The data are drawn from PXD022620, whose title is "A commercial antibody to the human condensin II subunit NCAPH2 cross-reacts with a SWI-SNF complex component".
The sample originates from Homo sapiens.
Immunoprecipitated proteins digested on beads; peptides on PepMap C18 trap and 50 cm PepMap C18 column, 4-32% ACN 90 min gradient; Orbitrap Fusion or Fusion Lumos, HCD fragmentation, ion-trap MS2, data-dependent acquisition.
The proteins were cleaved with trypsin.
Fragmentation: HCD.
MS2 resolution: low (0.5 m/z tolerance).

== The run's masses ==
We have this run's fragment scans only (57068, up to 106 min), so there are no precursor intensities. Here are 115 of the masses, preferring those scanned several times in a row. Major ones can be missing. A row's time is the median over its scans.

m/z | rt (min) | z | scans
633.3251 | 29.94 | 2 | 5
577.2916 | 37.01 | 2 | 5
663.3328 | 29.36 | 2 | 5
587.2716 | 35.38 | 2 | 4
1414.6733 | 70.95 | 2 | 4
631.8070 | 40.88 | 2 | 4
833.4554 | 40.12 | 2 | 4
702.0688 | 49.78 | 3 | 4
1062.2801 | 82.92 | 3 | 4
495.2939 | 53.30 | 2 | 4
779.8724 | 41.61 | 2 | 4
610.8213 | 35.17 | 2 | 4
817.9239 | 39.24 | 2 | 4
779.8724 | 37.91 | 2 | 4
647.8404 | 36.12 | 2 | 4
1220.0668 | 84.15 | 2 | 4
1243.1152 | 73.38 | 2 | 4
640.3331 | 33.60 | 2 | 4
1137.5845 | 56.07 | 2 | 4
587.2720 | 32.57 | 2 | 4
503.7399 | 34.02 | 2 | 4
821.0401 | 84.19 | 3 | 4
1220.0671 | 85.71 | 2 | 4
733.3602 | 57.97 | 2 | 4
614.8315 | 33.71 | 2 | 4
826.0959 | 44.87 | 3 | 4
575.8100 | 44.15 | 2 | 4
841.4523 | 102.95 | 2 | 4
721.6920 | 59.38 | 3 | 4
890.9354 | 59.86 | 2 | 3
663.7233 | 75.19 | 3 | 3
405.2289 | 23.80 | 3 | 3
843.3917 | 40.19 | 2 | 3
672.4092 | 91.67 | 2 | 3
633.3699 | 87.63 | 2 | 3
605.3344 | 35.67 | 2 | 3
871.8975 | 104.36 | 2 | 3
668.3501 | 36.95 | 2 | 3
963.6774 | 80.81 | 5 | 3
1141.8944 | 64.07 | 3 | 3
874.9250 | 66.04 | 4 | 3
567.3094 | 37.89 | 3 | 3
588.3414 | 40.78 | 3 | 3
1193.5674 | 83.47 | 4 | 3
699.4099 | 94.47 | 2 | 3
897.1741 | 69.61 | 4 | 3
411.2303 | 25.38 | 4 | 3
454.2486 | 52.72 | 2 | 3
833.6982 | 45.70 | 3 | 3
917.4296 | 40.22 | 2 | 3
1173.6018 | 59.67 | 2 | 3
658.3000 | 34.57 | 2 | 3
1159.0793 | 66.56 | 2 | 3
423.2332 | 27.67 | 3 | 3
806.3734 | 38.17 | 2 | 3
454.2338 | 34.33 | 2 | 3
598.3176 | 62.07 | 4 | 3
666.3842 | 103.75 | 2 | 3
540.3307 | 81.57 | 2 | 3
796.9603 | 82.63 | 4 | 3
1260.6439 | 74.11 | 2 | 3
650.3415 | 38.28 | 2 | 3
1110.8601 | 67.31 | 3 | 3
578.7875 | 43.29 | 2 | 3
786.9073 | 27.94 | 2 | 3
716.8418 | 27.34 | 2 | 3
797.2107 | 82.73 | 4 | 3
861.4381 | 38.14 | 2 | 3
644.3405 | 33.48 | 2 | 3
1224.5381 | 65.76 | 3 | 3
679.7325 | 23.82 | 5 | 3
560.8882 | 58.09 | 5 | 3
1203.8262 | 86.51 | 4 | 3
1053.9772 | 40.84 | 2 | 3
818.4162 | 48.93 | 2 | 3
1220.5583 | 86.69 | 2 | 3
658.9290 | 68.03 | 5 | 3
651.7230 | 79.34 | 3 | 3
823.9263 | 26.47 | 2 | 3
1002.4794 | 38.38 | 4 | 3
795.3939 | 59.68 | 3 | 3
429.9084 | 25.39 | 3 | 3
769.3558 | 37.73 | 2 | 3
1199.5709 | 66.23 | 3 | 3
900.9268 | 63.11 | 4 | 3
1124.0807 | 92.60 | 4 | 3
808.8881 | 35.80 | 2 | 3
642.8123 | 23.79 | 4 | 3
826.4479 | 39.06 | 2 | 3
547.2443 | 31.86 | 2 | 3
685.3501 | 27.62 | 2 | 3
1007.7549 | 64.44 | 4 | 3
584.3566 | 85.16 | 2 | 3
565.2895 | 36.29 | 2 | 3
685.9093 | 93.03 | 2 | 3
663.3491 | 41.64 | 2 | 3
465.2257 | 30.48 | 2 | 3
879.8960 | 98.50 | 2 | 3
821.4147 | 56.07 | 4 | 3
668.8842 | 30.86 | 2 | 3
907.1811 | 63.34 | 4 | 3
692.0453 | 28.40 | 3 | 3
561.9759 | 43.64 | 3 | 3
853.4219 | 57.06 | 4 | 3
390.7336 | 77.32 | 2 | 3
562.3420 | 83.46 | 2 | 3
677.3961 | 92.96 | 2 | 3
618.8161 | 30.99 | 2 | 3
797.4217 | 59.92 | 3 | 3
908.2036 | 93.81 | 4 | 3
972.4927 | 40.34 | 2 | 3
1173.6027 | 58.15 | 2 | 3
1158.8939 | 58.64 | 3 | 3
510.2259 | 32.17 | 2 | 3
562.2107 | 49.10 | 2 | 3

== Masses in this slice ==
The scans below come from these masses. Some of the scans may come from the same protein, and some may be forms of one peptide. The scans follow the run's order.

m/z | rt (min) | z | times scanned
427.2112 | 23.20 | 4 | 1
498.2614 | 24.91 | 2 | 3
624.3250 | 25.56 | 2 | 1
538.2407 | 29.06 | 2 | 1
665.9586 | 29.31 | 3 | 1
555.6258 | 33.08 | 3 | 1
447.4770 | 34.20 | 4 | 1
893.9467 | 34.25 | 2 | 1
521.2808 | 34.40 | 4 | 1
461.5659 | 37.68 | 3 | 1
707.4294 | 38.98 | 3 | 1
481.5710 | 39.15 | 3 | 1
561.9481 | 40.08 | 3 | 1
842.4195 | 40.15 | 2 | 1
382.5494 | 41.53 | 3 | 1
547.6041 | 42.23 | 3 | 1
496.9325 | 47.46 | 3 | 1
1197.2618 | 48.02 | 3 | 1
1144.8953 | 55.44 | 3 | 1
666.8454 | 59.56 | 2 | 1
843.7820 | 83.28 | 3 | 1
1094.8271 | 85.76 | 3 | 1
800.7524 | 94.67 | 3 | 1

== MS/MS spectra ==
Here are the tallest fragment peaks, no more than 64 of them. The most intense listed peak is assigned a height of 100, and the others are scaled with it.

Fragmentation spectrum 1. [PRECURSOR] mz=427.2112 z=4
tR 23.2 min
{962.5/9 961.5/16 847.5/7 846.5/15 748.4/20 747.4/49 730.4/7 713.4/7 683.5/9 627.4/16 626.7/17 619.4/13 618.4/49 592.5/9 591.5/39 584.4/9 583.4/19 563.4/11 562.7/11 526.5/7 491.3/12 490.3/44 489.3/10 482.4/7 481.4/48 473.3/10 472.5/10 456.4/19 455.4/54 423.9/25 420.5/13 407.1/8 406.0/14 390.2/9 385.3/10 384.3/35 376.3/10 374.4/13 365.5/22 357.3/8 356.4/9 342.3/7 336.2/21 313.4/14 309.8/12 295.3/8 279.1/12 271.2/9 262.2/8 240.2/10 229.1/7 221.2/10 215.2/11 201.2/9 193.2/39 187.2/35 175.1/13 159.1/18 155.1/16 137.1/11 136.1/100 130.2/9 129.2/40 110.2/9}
Peak identities: 175.1 -> y1 | 390.2 -> y3 | 489.3 -> y4 | 713.4 -> y6 | 406.0 -> y7(2+) | 562.7 -> y9(2+) | 730.4 -> y12-H2O(2+) | 110.2 -> imm(H) | 159.1 -> imm(W)
Peptide matches:
- INHESQWPSHVSQR isolated at M+1, fair

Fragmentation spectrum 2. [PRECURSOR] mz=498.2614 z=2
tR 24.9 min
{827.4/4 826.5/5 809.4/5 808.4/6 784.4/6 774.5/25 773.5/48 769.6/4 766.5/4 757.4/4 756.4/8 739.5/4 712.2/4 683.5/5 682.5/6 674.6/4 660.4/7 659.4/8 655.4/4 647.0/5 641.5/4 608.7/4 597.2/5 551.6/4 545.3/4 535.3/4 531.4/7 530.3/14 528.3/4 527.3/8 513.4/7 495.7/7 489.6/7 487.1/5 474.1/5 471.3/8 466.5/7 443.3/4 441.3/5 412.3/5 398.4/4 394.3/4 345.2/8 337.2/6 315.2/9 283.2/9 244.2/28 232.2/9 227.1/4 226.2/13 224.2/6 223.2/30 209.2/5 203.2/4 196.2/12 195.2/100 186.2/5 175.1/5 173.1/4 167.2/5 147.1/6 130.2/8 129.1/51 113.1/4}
Peak identities: 147.1 -> y1 | 244.2 -> y2 | 398.4 -> y4 | 527.3 -> y5 | 186.2 -> b2 | 315.2 -> b3 | 412.3 -> b4 | 129.1 -> y1-H2O | 226.2 -> y2-H2O | 283.2 -> y3-H2O | 394.3 -> b4-H2O
Peptide matches:
- KGEPGEPGPK, good
From: Collagen alpha-3(VI) chain (COL6A3, P12111)

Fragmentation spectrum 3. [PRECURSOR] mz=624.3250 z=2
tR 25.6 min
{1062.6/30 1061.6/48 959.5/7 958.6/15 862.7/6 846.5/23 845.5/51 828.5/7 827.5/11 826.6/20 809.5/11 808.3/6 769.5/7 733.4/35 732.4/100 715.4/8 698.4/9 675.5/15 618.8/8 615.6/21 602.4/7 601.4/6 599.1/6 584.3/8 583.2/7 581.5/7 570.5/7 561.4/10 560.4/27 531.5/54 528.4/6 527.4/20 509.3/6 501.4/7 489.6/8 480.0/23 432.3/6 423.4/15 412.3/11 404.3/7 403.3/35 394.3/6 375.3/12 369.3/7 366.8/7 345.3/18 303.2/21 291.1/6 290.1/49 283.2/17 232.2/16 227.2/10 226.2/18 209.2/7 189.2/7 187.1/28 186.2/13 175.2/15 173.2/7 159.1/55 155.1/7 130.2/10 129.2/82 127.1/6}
Peak identities: 175.2 -> y1 | 303.2 -> y2 | 432.3 -> y3 | 560.4 -> y4 | 675.5 -> y5 | 732.4 -> y6 | 366.8 -> y6(2+) | 845.5 -> y7 | 423.4 -> y7(2+) | 958.6 -> y8 | 480.0 -> y8(2+) | 1061.6 -> y9 | 531.5 -> y9(2+) | 187.1 -> b2 | 290.1 -> b3 | 403.3 -> b4 | 715.4 -> y6-NH3 | 159.1 -> a2 | 375.3 -> a4 | 615.6 -> precursor-H2O(2+) | 404.3 -> b4 iso1 | 561.4 -> y4 iso1 | 733.4 -> y6 iso1 | 846.5 -> y7 iso1 | 959.5 -> y8 iso1 | 1062.6 -> y9 iso1
Peptide matches:
- SVCLIGDKEQR, good
From: SWI/SNF-related matrix-associated actin-dependent regulator of chromatin subfamily A member 5 (SMARCA5, O60264)

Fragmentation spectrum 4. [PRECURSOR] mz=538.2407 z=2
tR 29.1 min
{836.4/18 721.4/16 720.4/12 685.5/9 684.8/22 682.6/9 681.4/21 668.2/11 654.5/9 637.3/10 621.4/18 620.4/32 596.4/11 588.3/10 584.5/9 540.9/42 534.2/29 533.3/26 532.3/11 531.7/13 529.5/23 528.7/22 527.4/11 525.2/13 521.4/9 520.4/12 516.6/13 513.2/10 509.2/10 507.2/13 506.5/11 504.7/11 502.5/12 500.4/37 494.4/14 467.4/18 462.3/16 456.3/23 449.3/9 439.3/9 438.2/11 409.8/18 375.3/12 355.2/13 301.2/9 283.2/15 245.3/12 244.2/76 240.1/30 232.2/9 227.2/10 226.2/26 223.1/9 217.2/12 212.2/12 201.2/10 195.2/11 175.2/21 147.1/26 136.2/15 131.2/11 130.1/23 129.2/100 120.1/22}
Peak identities: 147.1 -> y1 | 244.2 -> y2 | 375.3 -> y3 | 462.3 -> y4 | 533.3 -> y5 | 620.4 -> y6 | 721.4 -> y7 | 836.4 -> y8 | 240.1 -> b2 | 355.2 -> b3 | 456.3 -> b4 | 129.2 -> y1-H2O | 226.2 -> y2-H2O | 223.1 -> b2-NH3 | 438.2 -> b4-H2O | 525.2 -> b5-H2O | 212.2 -> a2 | 529.5 -> precursor-H2O(2+)
Peptide matches:
- (pyro)-QQDTSASMPK, firm
From: MSL complex subunit 3 (MSL3, Q8N5Y2)

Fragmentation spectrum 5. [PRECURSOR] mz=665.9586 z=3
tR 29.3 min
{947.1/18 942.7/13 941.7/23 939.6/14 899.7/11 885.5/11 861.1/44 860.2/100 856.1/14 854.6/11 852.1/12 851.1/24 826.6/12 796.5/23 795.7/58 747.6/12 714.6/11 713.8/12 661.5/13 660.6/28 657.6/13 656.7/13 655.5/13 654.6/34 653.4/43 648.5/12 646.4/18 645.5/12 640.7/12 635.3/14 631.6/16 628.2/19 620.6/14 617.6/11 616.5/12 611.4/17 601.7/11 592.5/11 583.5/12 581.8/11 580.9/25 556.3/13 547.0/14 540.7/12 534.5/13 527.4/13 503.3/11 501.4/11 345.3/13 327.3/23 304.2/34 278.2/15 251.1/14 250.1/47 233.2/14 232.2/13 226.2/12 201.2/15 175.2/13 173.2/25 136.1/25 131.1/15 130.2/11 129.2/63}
Peak identities: 175.2 -> y1 | 304.2 -> y2 | 556.3 -> y4 | 653.4 -> y5 | 939.6 -> y8 | 795.7 -> y13(2+) | 860.2 -> y14(2+) | 941.7 -> y15(2+) | 278.2 -> b2 | 635.3 -> y5-H2O | 250.1 -> a2 | 136.1 -> imm(Y)
Peptide matches:
- NYEYCRLDGQTPHDER, good
From: SWI/SNF-related matrix-associated actin-dependent regulator of chromatin subfamily A member 5 (SMARCA5, O60264)

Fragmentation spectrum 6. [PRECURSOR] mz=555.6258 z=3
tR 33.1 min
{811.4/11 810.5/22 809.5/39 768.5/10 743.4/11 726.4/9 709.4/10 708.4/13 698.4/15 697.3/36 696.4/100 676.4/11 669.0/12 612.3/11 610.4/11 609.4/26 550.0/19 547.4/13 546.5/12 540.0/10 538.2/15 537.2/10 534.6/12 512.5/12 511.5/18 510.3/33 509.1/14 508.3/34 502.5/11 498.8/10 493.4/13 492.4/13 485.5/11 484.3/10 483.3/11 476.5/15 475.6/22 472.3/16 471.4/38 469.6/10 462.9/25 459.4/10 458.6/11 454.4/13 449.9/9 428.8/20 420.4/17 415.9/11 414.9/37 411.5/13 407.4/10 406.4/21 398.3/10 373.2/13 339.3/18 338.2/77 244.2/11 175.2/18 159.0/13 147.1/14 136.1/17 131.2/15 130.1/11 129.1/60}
Peak identities: 175.2 -> y1 | 338.2 -> y2 | 510.3 -> y4 | 609.4 -> y5 | 696.4 -> y6 | 809.5 -> y7 | 244.2 -> b2 | 373.2 -> b3 | 743.4 -> b6 | 428.8 -> b7(2+) | 485.5 -> b8(2+) | 483.3 -> b4-H2O | 612.3 -> b5-NH3 | 726.4 -> b6-NH3 | 550.0 -> precursor-H2O(3+) | 136.1 -> imm(Y) | 610.4 -> y5 iso1 | 697.3 -> y6 iso1 | 810.5 -> y7 iso1
Peptide matches:
- KDEKQNLLSVGDYR, firm
From: SWI/SNF-related matrix-associated actin-dependent regulator of chromatin subfamily A member 5 (SMARCA5, O60264)

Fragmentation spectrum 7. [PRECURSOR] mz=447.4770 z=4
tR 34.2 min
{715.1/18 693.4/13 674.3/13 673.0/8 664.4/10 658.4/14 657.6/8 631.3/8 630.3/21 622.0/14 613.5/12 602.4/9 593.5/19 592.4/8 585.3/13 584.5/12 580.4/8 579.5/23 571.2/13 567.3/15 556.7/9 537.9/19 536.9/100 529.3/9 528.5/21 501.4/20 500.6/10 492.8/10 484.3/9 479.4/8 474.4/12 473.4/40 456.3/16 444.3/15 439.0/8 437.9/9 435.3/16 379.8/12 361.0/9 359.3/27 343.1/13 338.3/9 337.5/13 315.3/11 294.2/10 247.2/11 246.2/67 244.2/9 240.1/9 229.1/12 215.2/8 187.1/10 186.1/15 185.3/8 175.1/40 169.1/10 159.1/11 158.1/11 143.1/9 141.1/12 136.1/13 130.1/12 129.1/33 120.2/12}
Peak identities: 175.1 -> y1 | 246.2 -> y2 | 359.3 -> y3 | 602.4 -> y5 | 673.0 -> y11(2+) | 186.1 -> b2 | 479.4 -> b8(2+) | 536.9 -> b9(2+) | 593.5 -> b10(2+) | 715.1 -> b12(2+) | 229.1 -> y2-NH3 | 456.3 -> y4-NH3 | 169.1 -> b2-NH3 | 473.4 -> y4 or y8(2+) | 159.1 -> imm(W)
Peptide matches:
- ANEKWGRDDIENIAR, firm
From: SWI/SNF-related matrix-associated actin-dependent regulator of chromatin subfamily A member 5 (SMARCA5, O60264)

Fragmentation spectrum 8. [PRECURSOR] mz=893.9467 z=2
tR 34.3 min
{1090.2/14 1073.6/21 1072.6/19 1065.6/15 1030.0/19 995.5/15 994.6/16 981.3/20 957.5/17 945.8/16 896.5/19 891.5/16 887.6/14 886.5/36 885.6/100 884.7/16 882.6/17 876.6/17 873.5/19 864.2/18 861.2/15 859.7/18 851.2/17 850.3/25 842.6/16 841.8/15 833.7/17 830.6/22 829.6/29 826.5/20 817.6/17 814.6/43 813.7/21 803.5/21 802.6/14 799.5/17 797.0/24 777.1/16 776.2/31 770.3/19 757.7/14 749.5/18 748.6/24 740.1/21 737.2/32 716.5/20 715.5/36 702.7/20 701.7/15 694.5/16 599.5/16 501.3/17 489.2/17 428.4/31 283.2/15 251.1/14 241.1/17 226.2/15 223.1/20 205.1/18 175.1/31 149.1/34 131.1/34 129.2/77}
Peak identities: 175.1 -> y1 | 715.5 -> y6 | 737.2 -> y12(2+) | 842.6 -> b7 | 957.5 -> b8 | 1072.6 -> b9 | 716.5 -> y6 iso1
Peptide matches:
- ANEKWGRDDIENIAR, good
From: SWI/SNF-related matrix-associated actin-dependent regulator of chromatin subfamily A member 5 (SMARCA5, O60264)

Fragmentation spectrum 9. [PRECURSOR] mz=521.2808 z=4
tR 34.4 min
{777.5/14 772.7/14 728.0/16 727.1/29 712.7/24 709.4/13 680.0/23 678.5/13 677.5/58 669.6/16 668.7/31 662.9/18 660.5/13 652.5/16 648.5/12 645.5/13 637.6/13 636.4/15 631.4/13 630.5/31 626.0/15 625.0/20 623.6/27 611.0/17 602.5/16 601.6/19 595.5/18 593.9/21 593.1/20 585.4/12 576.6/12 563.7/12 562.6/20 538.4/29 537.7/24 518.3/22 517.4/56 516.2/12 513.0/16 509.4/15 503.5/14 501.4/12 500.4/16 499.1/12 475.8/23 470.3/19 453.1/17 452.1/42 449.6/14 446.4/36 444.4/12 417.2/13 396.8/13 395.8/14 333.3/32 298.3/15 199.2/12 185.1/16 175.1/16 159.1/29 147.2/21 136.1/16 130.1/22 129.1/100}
Peak identities: 147.2 -> y1 | 333.3 -> y2 | 446.4 -> y3 | 517.4 -> y4 | 630.5 -> y5 | 595.5 -> b5 | 298.3 -> b5(2+) | 576.6 -> b10(2+) | 677.5 -> b12(2+) | 452.1 -> b12(3+) | 727.1 -> b13(2+) | 129.1 -> y1-H2O | 500.4 -> y4-NH3 | 199.2 -> b2-NH3 | 648.5 -> b6-H2O | 159.1 -> imm(W) | 518.3 -> y4 iso1 | 631.4 -> y5 iso1
Peptide matches:
- SKLEHANKENSDVIALWK, firm
From: CAP-Gly domain-containing linker protein 1 (CLIP1, P30622)

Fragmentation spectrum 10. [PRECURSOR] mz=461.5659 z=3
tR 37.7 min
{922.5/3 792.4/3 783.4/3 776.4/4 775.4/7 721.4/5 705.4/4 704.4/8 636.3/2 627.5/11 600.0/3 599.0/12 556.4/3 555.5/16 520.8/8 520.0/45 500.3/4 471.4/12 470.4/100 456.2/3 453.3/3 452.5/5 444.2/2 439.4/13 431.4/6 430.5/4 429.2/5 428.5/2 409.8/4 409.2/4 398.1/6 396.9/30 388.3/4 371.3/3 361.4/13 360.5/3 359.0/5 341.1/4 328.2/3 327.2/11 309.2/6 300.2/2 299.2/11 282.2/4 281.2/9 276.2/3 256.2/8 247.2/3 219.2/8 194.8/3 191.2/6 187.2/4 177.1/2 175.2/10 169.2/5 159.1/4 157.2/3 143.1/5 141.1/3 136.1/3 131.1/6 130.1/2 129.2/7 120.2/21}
Peak identities: 175.2 -> y1 | 721.4 -> y6 | 361.4 -> y6(2+) | 792.4 -> y7 | 396.9 -> y7(2+) | 470.4 -> y8(2+) | 520.0 -> y9(2+) | 555.5 -> y10(2+) | 599.0 -> y11(2+) | 627.5 -> y12(2+) | 187.2 -> b2 | 444.2 -> b5 | 704.4 -> y6-NH3 | 327.2 -> b4-H2O | 159.1 -> a2 | 120.2 -> imm(F) | 705.4 -> y6-NH3 iso1
Peptide matches:
- EGSAVFAGFEGRR, firm
From: MSL complex subunit 3 (MSL3, Q8N5Y2)

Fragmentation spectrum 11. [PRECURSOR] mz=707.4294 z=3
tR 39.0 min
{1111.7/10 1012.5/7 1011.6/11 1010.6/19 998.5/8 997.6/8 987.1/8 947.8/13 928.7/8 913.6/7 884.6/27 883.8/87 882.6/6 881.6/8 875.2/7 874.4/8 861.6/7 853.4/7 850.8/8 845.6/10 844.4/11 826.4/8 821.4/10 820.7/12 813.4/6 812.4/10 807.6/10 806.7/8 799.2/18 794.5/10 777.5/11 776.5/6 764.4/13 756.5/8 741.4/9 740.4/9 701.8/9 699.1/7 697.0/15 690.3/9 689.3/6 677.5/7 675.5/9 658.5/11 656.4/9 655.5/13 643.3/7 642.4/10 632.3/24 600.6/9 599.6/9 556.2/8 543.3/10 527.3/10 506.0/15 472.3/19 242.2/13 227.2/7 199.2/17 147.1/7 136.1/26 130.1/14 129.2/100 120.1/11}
Peak identities: 147.1 -> y1 | 472.3 -> y4 | 543.3 -> y5 | 642.4 -> y6 | 812.4 -> y8 | 913.6 -> y9 | 1010.6 -> y10 | 506.0 -> y10(2+) | 1111.7 -> y11 | 806.7 -> y16(2+) | 883.8 -> y18(2+) | 947.8 -> y19(2+) | 632.3 -> y19(3+) | 227.2 -> b2 | 881.6 -> b9 | 690.3 -> b14(2+) | 129.2 -> y1-H2O | 794.5 -> y8-H2O | 199.2 -> a2 | 556.2 -> b11(2+) or y11(2+) | 740.4 -> b15(2+) or a8 | 701.8 -> precursor-H2O(3+) | 813.4 -> y8 iso1 | 1011.6 -> y10 iso1
Peptide matches:
- ILKPGSTALKTPTAVVAPVEK, firm
From: CAP-Gly domain-containing linker protein 1 (CLIP1, P30622)

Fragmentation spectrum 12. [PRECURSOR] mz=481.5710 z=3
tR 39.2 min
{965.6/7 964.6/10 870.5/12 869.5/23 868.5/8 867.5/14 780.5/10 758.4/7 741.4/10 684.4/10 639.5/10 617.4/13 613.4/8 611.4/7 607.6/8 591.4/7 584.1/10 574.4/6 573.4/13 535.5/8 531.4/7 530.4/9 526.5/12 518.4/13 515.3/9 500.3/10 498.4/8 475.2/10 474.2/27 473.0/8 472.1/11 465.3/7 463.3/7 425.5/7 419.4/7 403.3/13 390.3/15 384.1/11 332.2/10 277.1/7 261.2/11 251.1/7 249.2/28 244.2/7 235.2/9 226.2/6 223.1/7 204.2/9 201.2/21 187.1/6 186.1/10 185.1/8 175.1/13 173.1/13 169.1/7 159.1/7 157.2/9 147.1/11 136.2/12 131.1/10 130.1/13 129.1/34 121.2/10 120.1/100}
Peak identities: 147.1 -> y1 | 204.2 -> y2 | 390.3 -> y3 | 518.4 -> y4 | 617.4 -> y5 | 780.5 -> y6 | 867.5 -> y7 | 964.6 -> y8 | 526.5 -> y9(2+) | 584.1 -> y10(2+) | 277.1 -> b2 | 332.2 -> b6(2+) | 463.3 -> b8(2+) | 129.1 -> y1-H2O | 425.5 -> y7-H2O(2+) | 611.4 -> b10-H2O(2+) | 249.2 -> a2 | 120.1 -> imm(F) | 136.2 -> imm(Y) | 159.1 -> imm(W) | 868.5 -> y7 iso1 | 965.6 -> y8 iso1
Peptide matches:
- FEDSPSYVKWGK, firm
From: SWI/SNF-related matrix-associated actin-dependent regulator of chromatin subfamily A member 5 (SMARCA5, O60264)

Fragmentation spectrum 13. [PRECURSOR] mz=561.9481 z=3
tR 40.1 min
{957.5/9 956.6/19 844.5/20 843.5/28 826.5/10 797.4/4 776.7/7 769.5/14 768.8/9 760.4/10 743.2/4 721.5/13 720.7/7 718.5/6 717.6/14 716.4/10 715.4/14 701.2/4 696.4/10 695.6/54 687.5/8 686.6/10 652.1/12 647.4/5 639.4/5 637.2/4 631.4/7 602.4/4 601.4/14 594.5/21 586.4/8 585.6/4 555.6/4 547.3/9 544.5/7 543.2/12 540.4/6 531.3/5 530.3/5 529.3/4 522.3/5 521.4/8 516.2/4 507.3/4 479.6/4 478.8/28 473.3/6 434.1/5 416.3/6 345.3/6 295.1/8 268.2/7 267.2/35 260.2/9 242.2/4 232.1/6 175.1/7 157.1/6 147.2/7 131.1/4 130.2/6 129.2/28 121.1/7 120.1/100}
Peak identities: 175.1 -> y1 | 345.3 -> y3 | 473.3 -> y4 | 544.5 -> y5 | 601.4 -> y6 | 715.4 -> y7 | 843.5 -> y8 | 956.6 -> y9 | 478.8 -> y9(2+) | 543.2 -> y10(2+) | 594.5 -> y11(2+) | 652.1 -> y12(2+) | 695.6 -> y13(2+) | 768.8 -> y14(2+) | 295.1 -> b2 | 157.1 -> y1-H2O | 826.5 -> y8-NH3 | 686.6 -> y13-H2O(2+) | 267.2 -> a2 | 120.1 -> imm(F) | 602.4 -> y6 iso1 | 957.5 -> y9 iso1
Peptide matches:
- FFSDCKIQNGAQGIR, good
From: Heterogeneous nuclear ribonucleoprotein H (HNRNPH1, P31943)

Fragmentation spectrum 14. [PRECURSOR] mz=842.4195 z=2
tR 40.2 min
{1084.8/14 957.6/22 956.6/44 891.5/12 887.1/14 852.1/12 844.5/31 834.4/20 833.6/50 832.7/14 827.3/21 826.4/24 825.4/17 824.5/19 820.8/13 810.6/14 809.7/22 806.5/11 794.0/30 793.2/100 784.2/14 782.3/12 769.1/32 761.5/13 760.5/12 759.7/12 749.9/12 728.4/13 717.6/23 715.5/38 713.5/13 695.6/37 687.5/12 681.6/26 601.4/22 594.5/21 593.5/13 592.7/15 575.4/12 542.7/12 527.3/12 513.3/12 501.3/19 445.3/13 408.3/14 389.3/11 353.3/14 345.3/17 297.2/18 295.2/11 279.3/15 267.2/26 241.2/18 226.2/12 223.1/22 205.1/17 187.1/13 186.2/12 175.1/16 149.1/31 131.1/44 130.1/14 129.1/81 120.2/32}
The same neutral mass as scan 13, at another charge and at about the same time. Shared peaks include that scan's y1, y3, y6, y7, y9, y11(2+), y13(2+) and y14(2+).
Peak identities: 175.1 -> y1 | 345.3 -> y3 | 601.4 -> y6 | 715.5 -> y7 | 956.6 -> y9 | 1084.8 -> y10 | 594.5 -> y11(2+) | 695.6 -> y13(2+) | 769.1 -> y14(2+) | 295.2 -> b2 | 728.4 -> b6 | 527.3 -> y5-NH3 | 267.2 -> a2 | 833.6 -> precursor-H2O(2+) | 957.6 -> y9 iso1
Peptide matches:
- FFSDCKIQNGAQGIR, good
From: Heterogeneous nuclear ribonucleoprotein H (HNRNPH1, P31943)

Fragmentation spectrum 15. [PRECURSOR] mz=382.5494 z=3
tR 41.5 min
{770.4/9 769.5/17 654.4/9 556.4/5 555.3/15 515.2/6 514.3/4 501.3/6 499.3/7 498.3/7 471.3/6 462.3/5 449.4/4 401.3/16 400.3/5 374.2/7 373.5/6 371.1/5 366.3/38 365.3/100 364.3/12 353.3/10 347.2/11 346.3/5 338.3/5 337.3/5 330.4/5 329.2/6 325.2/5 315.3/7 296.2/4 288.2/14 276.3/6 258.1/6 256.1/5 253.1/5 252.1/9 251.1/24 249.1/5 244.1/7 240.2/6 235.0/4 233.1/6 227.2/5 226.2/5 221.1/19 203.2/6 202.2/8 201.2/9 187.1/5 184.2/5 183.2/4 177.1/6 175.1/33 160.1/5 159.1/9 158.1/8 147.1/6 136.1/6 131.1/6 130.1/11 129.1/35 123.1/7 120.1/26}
Peak identities: 175.1 -> y1 | 288.2 -> y2 | 401.3 -> y3 | 514.3 -> y4 | 201.2 -> b2 | 258.1 -> b3 | 501.3 -> b6 | 251.1 -> b6(2+) | 158.1 -> y1-NH3 or b4(2+) | 364.3 -> b8-H2O(2+) or y6-NH3(2+)
Peptide matches:
- EAGGSVMLILR, firm
From: Isoform 3 of RNA polymerase II-associated factor 1 homolog (PAF1, Q8N7H5-3) (or a close relative)

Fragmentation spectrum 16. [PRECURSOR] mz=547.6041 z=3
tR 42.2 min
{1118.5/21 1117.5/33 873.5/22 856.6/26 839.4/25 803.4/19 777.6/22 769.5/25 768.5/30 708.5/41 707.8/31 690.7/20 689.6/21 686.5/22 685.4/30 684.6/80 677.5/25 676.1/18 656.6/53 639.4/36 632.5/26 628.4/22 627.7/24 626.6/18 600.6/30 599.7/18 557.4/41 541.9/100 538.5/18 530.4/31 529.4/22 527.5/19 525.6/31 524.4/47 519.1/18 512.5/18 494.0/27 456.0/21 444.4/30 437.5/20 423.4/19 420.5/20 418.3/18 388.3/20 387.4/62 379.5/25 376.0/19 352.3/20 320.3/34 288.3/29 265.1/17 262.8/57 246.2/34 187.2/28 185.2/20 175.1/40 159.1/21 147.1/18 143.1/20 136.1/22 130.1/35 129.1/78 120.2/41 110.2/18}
Peak identities: 175.1 -> y1 | 288.3 -> y2 | 387.4 -> y3 | 524.4 -> y4 | 262.8 -> y4(2+) | 639.4 -> y5 | 320.3 -> y5(2+) | 839.4 -> y7 | 420.5 -> y7(2+) | 456.0 -> y8(2+) | 684.6 -> y11(2+) | 777.6 -> y12(2+) | 873.5 -> b7 | 437.5 -> b7(2+) | 1117.5 -> b9 | 677.5 -> b11(2+) | 246.2 -> a2 | 768.5 -> y6 or y12-H2O(2+) | 541.9 -> precursor-H2O(3+) | 110.2 -> imm(H) | 159.1 -> imm(W) | 388.3 -> y3 iso1 | 1118.5 -> b9 iso1
Peptide matches:
- SWDRWAAEDHVLR, firm
From: MSL complex subunit 3 (MSL3, Q8N5Y2)

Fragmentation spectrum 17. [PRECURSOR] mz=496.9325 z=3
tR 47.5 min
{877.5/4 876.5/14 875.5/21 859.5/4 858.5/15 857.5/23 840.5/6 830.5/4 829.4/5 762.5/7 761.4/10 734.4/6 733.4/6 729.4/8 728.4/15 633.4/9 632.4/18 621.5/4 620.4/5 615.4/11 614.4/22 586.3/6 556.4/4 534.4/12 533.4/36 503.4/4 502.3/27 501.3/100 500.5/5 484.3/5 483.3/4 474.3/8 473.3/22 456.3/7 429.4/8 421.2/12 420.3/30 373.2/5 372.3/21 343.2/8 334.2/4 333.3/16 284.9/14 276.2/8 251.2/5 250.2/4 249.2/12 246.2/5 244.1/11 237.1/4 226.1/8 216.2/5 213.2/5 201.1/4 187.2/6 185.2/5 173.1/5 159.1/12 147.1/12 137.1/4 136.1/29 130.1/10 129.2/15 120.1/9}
Peak identities: 147.1 -> y1 | 333.3 -> y2 | 420.3 -> y3 | 533.4 -> y4 | 632.4 -> y5 | 761.4 -> y6 | 875.5 -> y7 | 372.3 -> b3 | 501.3 -> b4 | 251.2 -> b4(2+) | 614.4 -> b5 | 728.4 -> b6 | 857.5 -> b7 | 483.3 -> b4-H2O | 484.3 -> b4-NH3 | 840.5 -> b7-NH3 | 129.2 -> a1 | 473.3 -> a4 | 586.3 -> a5 | 429.4 -> b7(2+) or y7-H2O(2+) | 159.1 -> imm(W) | 373.2 -> b3 iso1 | 421.2 -> y3 iso1 | 502.3 -> b4 iso1 | 534.4 -> y4 iso1 | 633.4 -> y5 iso1 | 729.4 -> b6 iso1 | 858.5 -> b7 iso1 | 876.5 -> y7 iso1
Peptide matches:
- RTNEINEVLSWK, firm
From: MSL complex subunit 3 (MSL3, Q8N5Y2) (or a close relative)

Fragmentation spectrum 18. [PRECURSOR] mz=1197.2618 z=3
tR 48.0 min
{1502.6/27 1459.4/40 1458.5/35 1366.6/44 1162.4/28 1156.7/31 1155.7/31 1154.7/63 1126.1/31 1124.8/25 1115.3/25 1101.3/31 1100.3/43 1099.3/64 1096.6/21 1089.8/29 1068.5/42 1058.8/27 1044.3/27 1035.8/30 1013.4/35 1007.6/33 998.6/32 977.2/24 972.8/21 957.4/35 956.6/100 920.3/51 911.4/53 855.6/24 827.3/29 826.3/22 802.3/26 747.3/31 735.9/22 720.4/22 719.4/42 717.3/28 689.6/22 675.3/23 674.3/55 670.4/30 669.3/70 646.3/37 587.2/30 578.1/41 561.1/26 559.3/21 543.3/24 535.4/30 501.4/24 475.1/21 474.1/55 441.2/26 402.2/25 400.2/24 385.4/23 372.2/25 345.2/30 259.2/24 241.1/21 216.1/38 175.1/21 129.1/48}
Peak identities: 175.1 -> y1 | 400.2 -> y3 | 501.4 -> y4 | 669.3 -> y6 | 855.6 -> y8 | 956.6 -> y9 | 1154.7 -> y11 | 578.1 -> y11(2+) | 1099.3 -> y21(2+) | 1366.6 -> y26(2+) | 911.4 -> y26(3+) | 1458.5 -> y28(2+) | 972.8 -> y28(3+) | 216.1 -> b2 | 345.2 -> b3 | 474.1 -> b4 | 587.2 -> b5 | 674.3 -> b6 | 559.3 -> a5 | 475.1 -> b4 iso1 | 670.4 -> y6 iso1 | 675.3 -> b6 iso1 | 957.4 -> y9 iso1 | 1155.7 -> y11 iso1
Peptide matches:
- SQEELSPSPPLLNPSTPQSTESQPTTGEPATPKR isolated at M+1, speculative
- SQEELSPSPPLLNPSTPQSTESQ(deam)PTTGEPATPKR, speculative
- SQEELSPSPPLLNPSTPQ(deam)STESQPTTGEPATPKR, speculative
- SQEELSPSPPLLN(deam)PSTPQSTESQPTTGEPATPKR, speculative
From: MSL complex subunit 3 (MSL3, Q8N5Y2), if the peptide is right

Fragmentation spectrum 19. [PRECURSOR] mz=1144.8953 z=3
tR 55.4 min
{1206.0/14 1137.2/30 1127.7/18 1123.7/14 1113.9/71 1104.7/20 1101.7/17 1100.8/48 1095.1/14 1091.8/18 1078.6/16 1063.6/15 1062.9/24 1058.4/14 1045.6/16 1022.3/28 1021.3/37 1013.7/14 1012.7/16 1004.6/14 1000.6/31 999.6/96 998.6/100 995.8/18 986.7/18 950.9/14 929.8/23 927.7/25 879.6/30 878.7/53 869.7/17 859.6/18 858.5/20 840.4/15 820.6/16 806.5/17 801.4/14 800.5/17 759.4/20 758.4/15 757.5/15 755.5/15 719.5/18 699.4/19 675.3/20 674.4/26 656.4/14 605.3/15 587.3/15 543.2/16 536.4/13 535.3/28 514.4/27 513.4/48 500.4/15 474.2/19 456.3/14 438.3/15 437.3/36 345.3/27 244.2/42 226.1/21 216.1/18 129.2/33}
Peak identities: 244.2 -> y2 | 345.3 -> y3 | 513.4 -> y5 | 699.4 -> y7 | 800.5 -> y8 | 998.6 -> y10 | 878.7 -> y17(2+) | 1021.3 -> y20(2+) | 216.1 -> b2 | 474.2 -> b4 | 587.3 -> b5 | 674.4 -> b6 | 858.5 -> b8 | 995.8 -> b19(2+) | 129.2 -> y1-H2O | 456.3 -> b4-H2O | 656.4 -> b6-H2O | 840.4 -> b8-H2O | 986.7 -> b19-H2O(2+)
Peptide matches:
- SQEELSPSPPLLNPSTPQSTESQPTTGEPATPK, good
From: MSL complex subunit 3 (MSL3, Q8N5Y2)

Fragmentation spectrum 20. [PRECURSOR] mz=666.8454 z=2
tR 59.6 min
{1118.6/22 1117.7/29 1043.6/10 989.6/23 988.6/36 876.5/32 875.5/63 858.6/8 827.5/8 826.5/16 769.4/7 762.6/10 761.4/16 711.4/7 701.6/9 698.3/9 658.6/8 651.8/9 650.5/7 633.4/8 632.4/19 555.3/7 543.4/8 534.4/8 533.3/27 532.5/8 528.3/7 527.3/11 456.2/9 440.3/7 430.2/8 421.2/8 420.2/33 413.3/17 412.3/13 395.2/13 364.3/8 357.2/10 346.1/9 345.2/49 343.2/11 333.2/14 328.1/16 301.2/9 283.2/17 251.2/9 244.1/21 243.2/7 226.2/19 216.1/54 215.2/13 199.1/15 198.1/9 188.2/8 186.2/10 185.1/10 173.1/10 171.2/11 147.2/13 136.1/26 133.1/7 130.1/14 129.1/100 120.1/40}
Against scan 17, the neutral mass is about 156.10 Da lighter. Shared peaks include scan 17's y1, y2, y3, y4, y5, y6 and y7. Moved by the same mass: that scan's b3 to 216.1 (b2 here), b4 to 345.2 (b3 here).
Peak identities: 147.2 -> y1 | 333.2 -> y2 | 420.2 -> y3 | 533.3 -> y4 | 632.4 -> y5 | 761.4 -> y6 | 875.5 -> y7 | 988.6 -> y8 | 1117.7 -> y9 | 216.1 -> b2 | 345.2 -> b3 | 129.1 -> y1-H2O | 858.6 -> y7-NH3 | 198.1 -> b2-H2O | 199.1 -> b2-NH3 | 328.1 -> b3-NH3 | 440.3 -> b4-H2O | 555.3 -> b5-NH3 | 188.2 -> a2 | 430.2 -> a4 | 421.2 -> y3 iso1 | 534.4 -> y4 iso1 | 633.4 -> y5 iso1 | 876.5 -> y7 iso1 | 989.6 -> y8 iso1 | 1118.6 -> y9 iso1
Peptide matches:
- TNEINEVLSWK, firm
From: MSL complex subunit 3 (MSL3, Q8N5Y2) (or a close relative)

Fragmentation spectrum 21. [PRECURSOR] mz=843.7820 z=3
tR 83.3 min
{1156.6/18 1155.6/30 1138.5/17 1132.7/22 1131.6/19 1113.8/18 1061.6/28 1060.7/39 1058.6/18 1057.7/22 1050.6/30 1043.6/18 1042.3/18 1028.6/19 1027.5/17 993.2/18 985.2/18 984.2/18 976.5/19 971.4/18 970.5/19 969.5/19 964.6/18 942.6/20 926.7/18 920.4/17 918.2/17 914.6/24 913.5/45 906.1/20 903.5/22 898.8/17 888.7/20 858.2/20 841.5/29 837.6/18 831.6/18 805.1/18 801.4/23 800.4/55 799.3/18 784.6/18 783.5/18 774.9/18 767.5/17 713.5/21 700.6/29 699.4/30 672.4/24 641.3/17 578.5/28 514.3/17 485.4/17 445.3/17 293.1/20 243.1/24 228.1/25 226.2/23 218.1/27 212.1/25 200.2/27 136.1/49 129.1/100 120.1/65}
Peak identities: 218.1 -> y2 | 445.3 -> y4 | 672.4 -> y6 | 800.4 -> y7 | 913.5 -> y8 | 1060.7 -> y9 | 1131.6 -> y10 | 485.4 -> b5 | 243.1 -> b5(2+) | 713.5 -> b7 | 841.5 -> b8 | 970.5 -> b9 | 1027.5 -> b10 | 514.3 -> b10(2+) | 200.2 -> y2-H2O | 783.5 -> y7-NH3 | 1138.5 -> b11-H2O | 920.4 -> b17-H2O(2+) | 129.1 -> y1-H2O or b3(2+) | 120.1 -> imm(F) | 801.4 -> y7 iso1 | 914.6 -> y8 iso1 | 1061.6 -> y9 iso1
Peptide matches:
- KGAIDDLQQ(deam)GELEAFIQNLNLAK, tentative
- KGAIDDLQQGELEAFIQNLNLAK isolated at M+1, tentative
- KGAIDDLQ(deam)QGELEAFIQNLNLAK, speculative
From: CCAAT/enhancer-binding protein zeta (CEBPZ, Q03701)

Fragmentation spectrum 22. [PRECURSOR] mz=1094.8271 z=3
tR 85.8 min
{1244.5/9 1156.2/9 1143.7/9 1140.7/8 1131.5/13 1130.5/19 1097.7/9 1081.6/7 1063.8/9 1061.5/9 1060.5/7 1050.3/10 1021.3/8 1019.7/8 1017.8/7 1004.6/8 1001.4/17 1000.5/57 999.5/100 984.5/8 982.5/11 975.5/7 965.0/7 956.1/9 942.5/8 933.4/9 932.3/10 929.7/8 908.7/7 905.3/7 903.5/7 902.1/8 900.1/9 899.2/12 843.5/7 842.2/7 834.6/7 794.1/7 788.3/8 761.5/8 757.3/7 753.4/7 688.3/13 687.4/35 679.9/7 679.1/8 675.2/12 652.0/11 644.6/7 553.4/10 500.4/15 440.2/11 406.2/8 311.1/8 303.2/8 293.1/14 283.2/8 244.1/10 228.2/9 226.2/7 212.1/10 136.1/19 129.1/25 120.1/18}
Peak identities: no assignments
Peptide matches: unassigned

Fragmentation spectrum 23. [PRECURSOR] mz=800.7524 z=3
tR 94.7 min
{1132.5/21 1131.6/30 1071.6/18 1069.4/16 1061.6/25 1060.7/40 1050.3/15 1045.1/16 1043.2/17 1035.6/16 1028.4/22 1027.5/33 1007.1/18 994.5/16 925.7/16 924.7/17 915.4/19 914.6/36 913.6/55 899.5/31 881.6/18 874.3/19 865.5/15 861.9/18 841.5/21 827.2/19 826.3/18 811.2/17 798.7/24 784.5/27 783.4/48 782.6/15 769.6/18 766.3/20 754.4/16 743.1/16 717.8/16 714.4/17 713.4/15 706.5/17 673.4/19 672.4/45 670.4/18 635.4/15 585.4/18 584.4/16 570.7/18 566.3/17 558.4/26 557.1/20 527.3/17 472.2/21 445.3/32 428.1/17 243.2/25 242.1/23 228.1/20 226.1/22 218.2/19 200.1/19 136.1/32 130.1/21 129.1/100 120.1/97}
Peak identities: 218.2 -> y2 | 445.3 -> y4 | 558.4 -> y5 | 672.4 -> y6 | 913.6 -> y8 | 1060.7 -> y9 | 1131.6 -> y10 | 566.3 -> y10(2+) | 129.1 -> b2 | 242.1 -> b3 | 472.2 -> b5 | 585.4 -> b6 | 713.4 -> b7 | 841.5 -> b8 | 1027.5 -> b10 | 635.4 -> b12(2+) | 1035.6 -> b19(2+) | 200.1 -> y2-H2O | 783.4 -> y7-NH3 | 899.5 -> y16-H2O(2+) | 120.1 -> imm(F) | 673.4 -> y6 iso1 | 784.5 -> y7-NH3 iso1 | 914.6 -> y8 iso1 | 1028.4 -> b10 iso1 | 1061.6 -> y9 iso1 | 1132.5 -> y10 iso1
Peptide matches:
- GAIDDLQQGELEAFIQNLNLAK, firm
From: CCAAT/enhancer-binding protein zeta (CEBPZ, Q03701)

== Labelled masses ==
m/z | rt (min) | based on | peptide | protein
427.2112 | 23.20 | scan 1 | INHESQWPSHVSQR isolated at M+1 (uncertain) | -
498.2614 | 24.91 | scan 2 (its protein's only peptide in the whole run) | KGEPGEPGPK | COL6A3 (rests on one peptide)
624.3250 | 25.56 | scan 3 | SVCLIGDKEQR | SMARCA5
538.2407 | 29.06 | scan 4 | (pyro)-QQDTSASMPK | MSL3
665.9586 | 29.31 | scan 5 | NYEYCRLDGQTPHDER | SMARCA5
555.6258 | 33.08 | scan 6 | KDEKQNLLSVGDYR | SMARCA5
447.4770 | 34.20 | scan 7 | ANEKWGRDDIENIAR | SMARCA5
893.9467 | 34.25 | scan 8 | ANEKWGRDDIENIAR | SMARCA5
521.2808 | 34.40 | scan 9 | SKLEHANKENSDVIALWK | CLIP1
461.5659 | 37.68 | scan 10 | EGSAVFAGFEGRR | MSL3
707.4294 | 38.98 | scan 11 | ILKPGSTALKTPTAVVAPVEK | CLIP1
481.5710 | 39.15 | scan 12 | FEDSPSYVKWGK | SMARCA5
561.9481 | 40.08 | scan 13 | FFSDCKIQNGAQGIR | HNRNPH1
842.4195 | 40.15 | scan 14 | FFSDCKIQNGAQGIR | HNRNPH1
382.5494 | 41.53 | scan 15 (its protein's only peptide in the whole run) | EAGGSVMLILR | PAF1 (or a close relative) (rests on one peptide)
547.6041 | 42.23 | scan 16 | SWDRWAAEDHVLR | MSL3
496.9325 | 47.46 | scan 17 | RTNEINEVLSWK | MSL3 (or a close relative)
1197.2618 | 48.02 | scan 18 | SQEELSPSPPLLNPSTPQSTESQPTTGEPATPKR isolated at M+1 (only a guess) | MSL3, if the peptide is right
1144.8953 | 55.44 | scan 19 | SQEELSPSPPLLNPSTPQSTESQPTTGEPATPK | MSL3
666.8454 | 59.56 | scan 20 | TNEINEVLSWK | MSL3 (or a close relative)
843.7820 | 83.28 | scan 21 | KGAIDDLQQ(deam)GELEAFIQNLNLAK (modification uncertain) | CEBPZ
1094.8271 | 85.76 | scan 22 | unknown | -
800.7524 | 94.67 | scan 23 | GAIDDLQQGELEAFIQNLNLAK | CEBPZ

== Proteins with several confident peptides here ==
- Scans 3, 5, 6, 7, 8 and 12: 5 peptides of SWI/SNF-related matrix-associated actin-dependent regulator of chromatin subfamily A member 5 (SMARCA5, O60264). These scans cover residues 129-142, 168-179, 257-267, 523-538 and 856-870 of its 1052 residues.
- Scans 4, 10, 16, 17, 19 and 20: 6 peptides of MSL complex subunit 3 (MSL3, Q8N5Y2). These scans cover residues 62-74, 304-336, 374-383 and 409-432 of its 521 residues. 2 of the peptides could also come from a close relative. Scan 18 may belong here too.
- Scans 9 and 11: 2 peptides of CAP-Gly domain-containing linker protein 1 (CLIP1, P30622). These scans cover residues 15-35 and 607-624 of its 1438 residues.
- Scans 21 and 23: 2 peptides of CCAAT/enhancer-binding protein zeta (CEBPZ, Q03701). These scans cover residues 73-95 of its 1054 residues.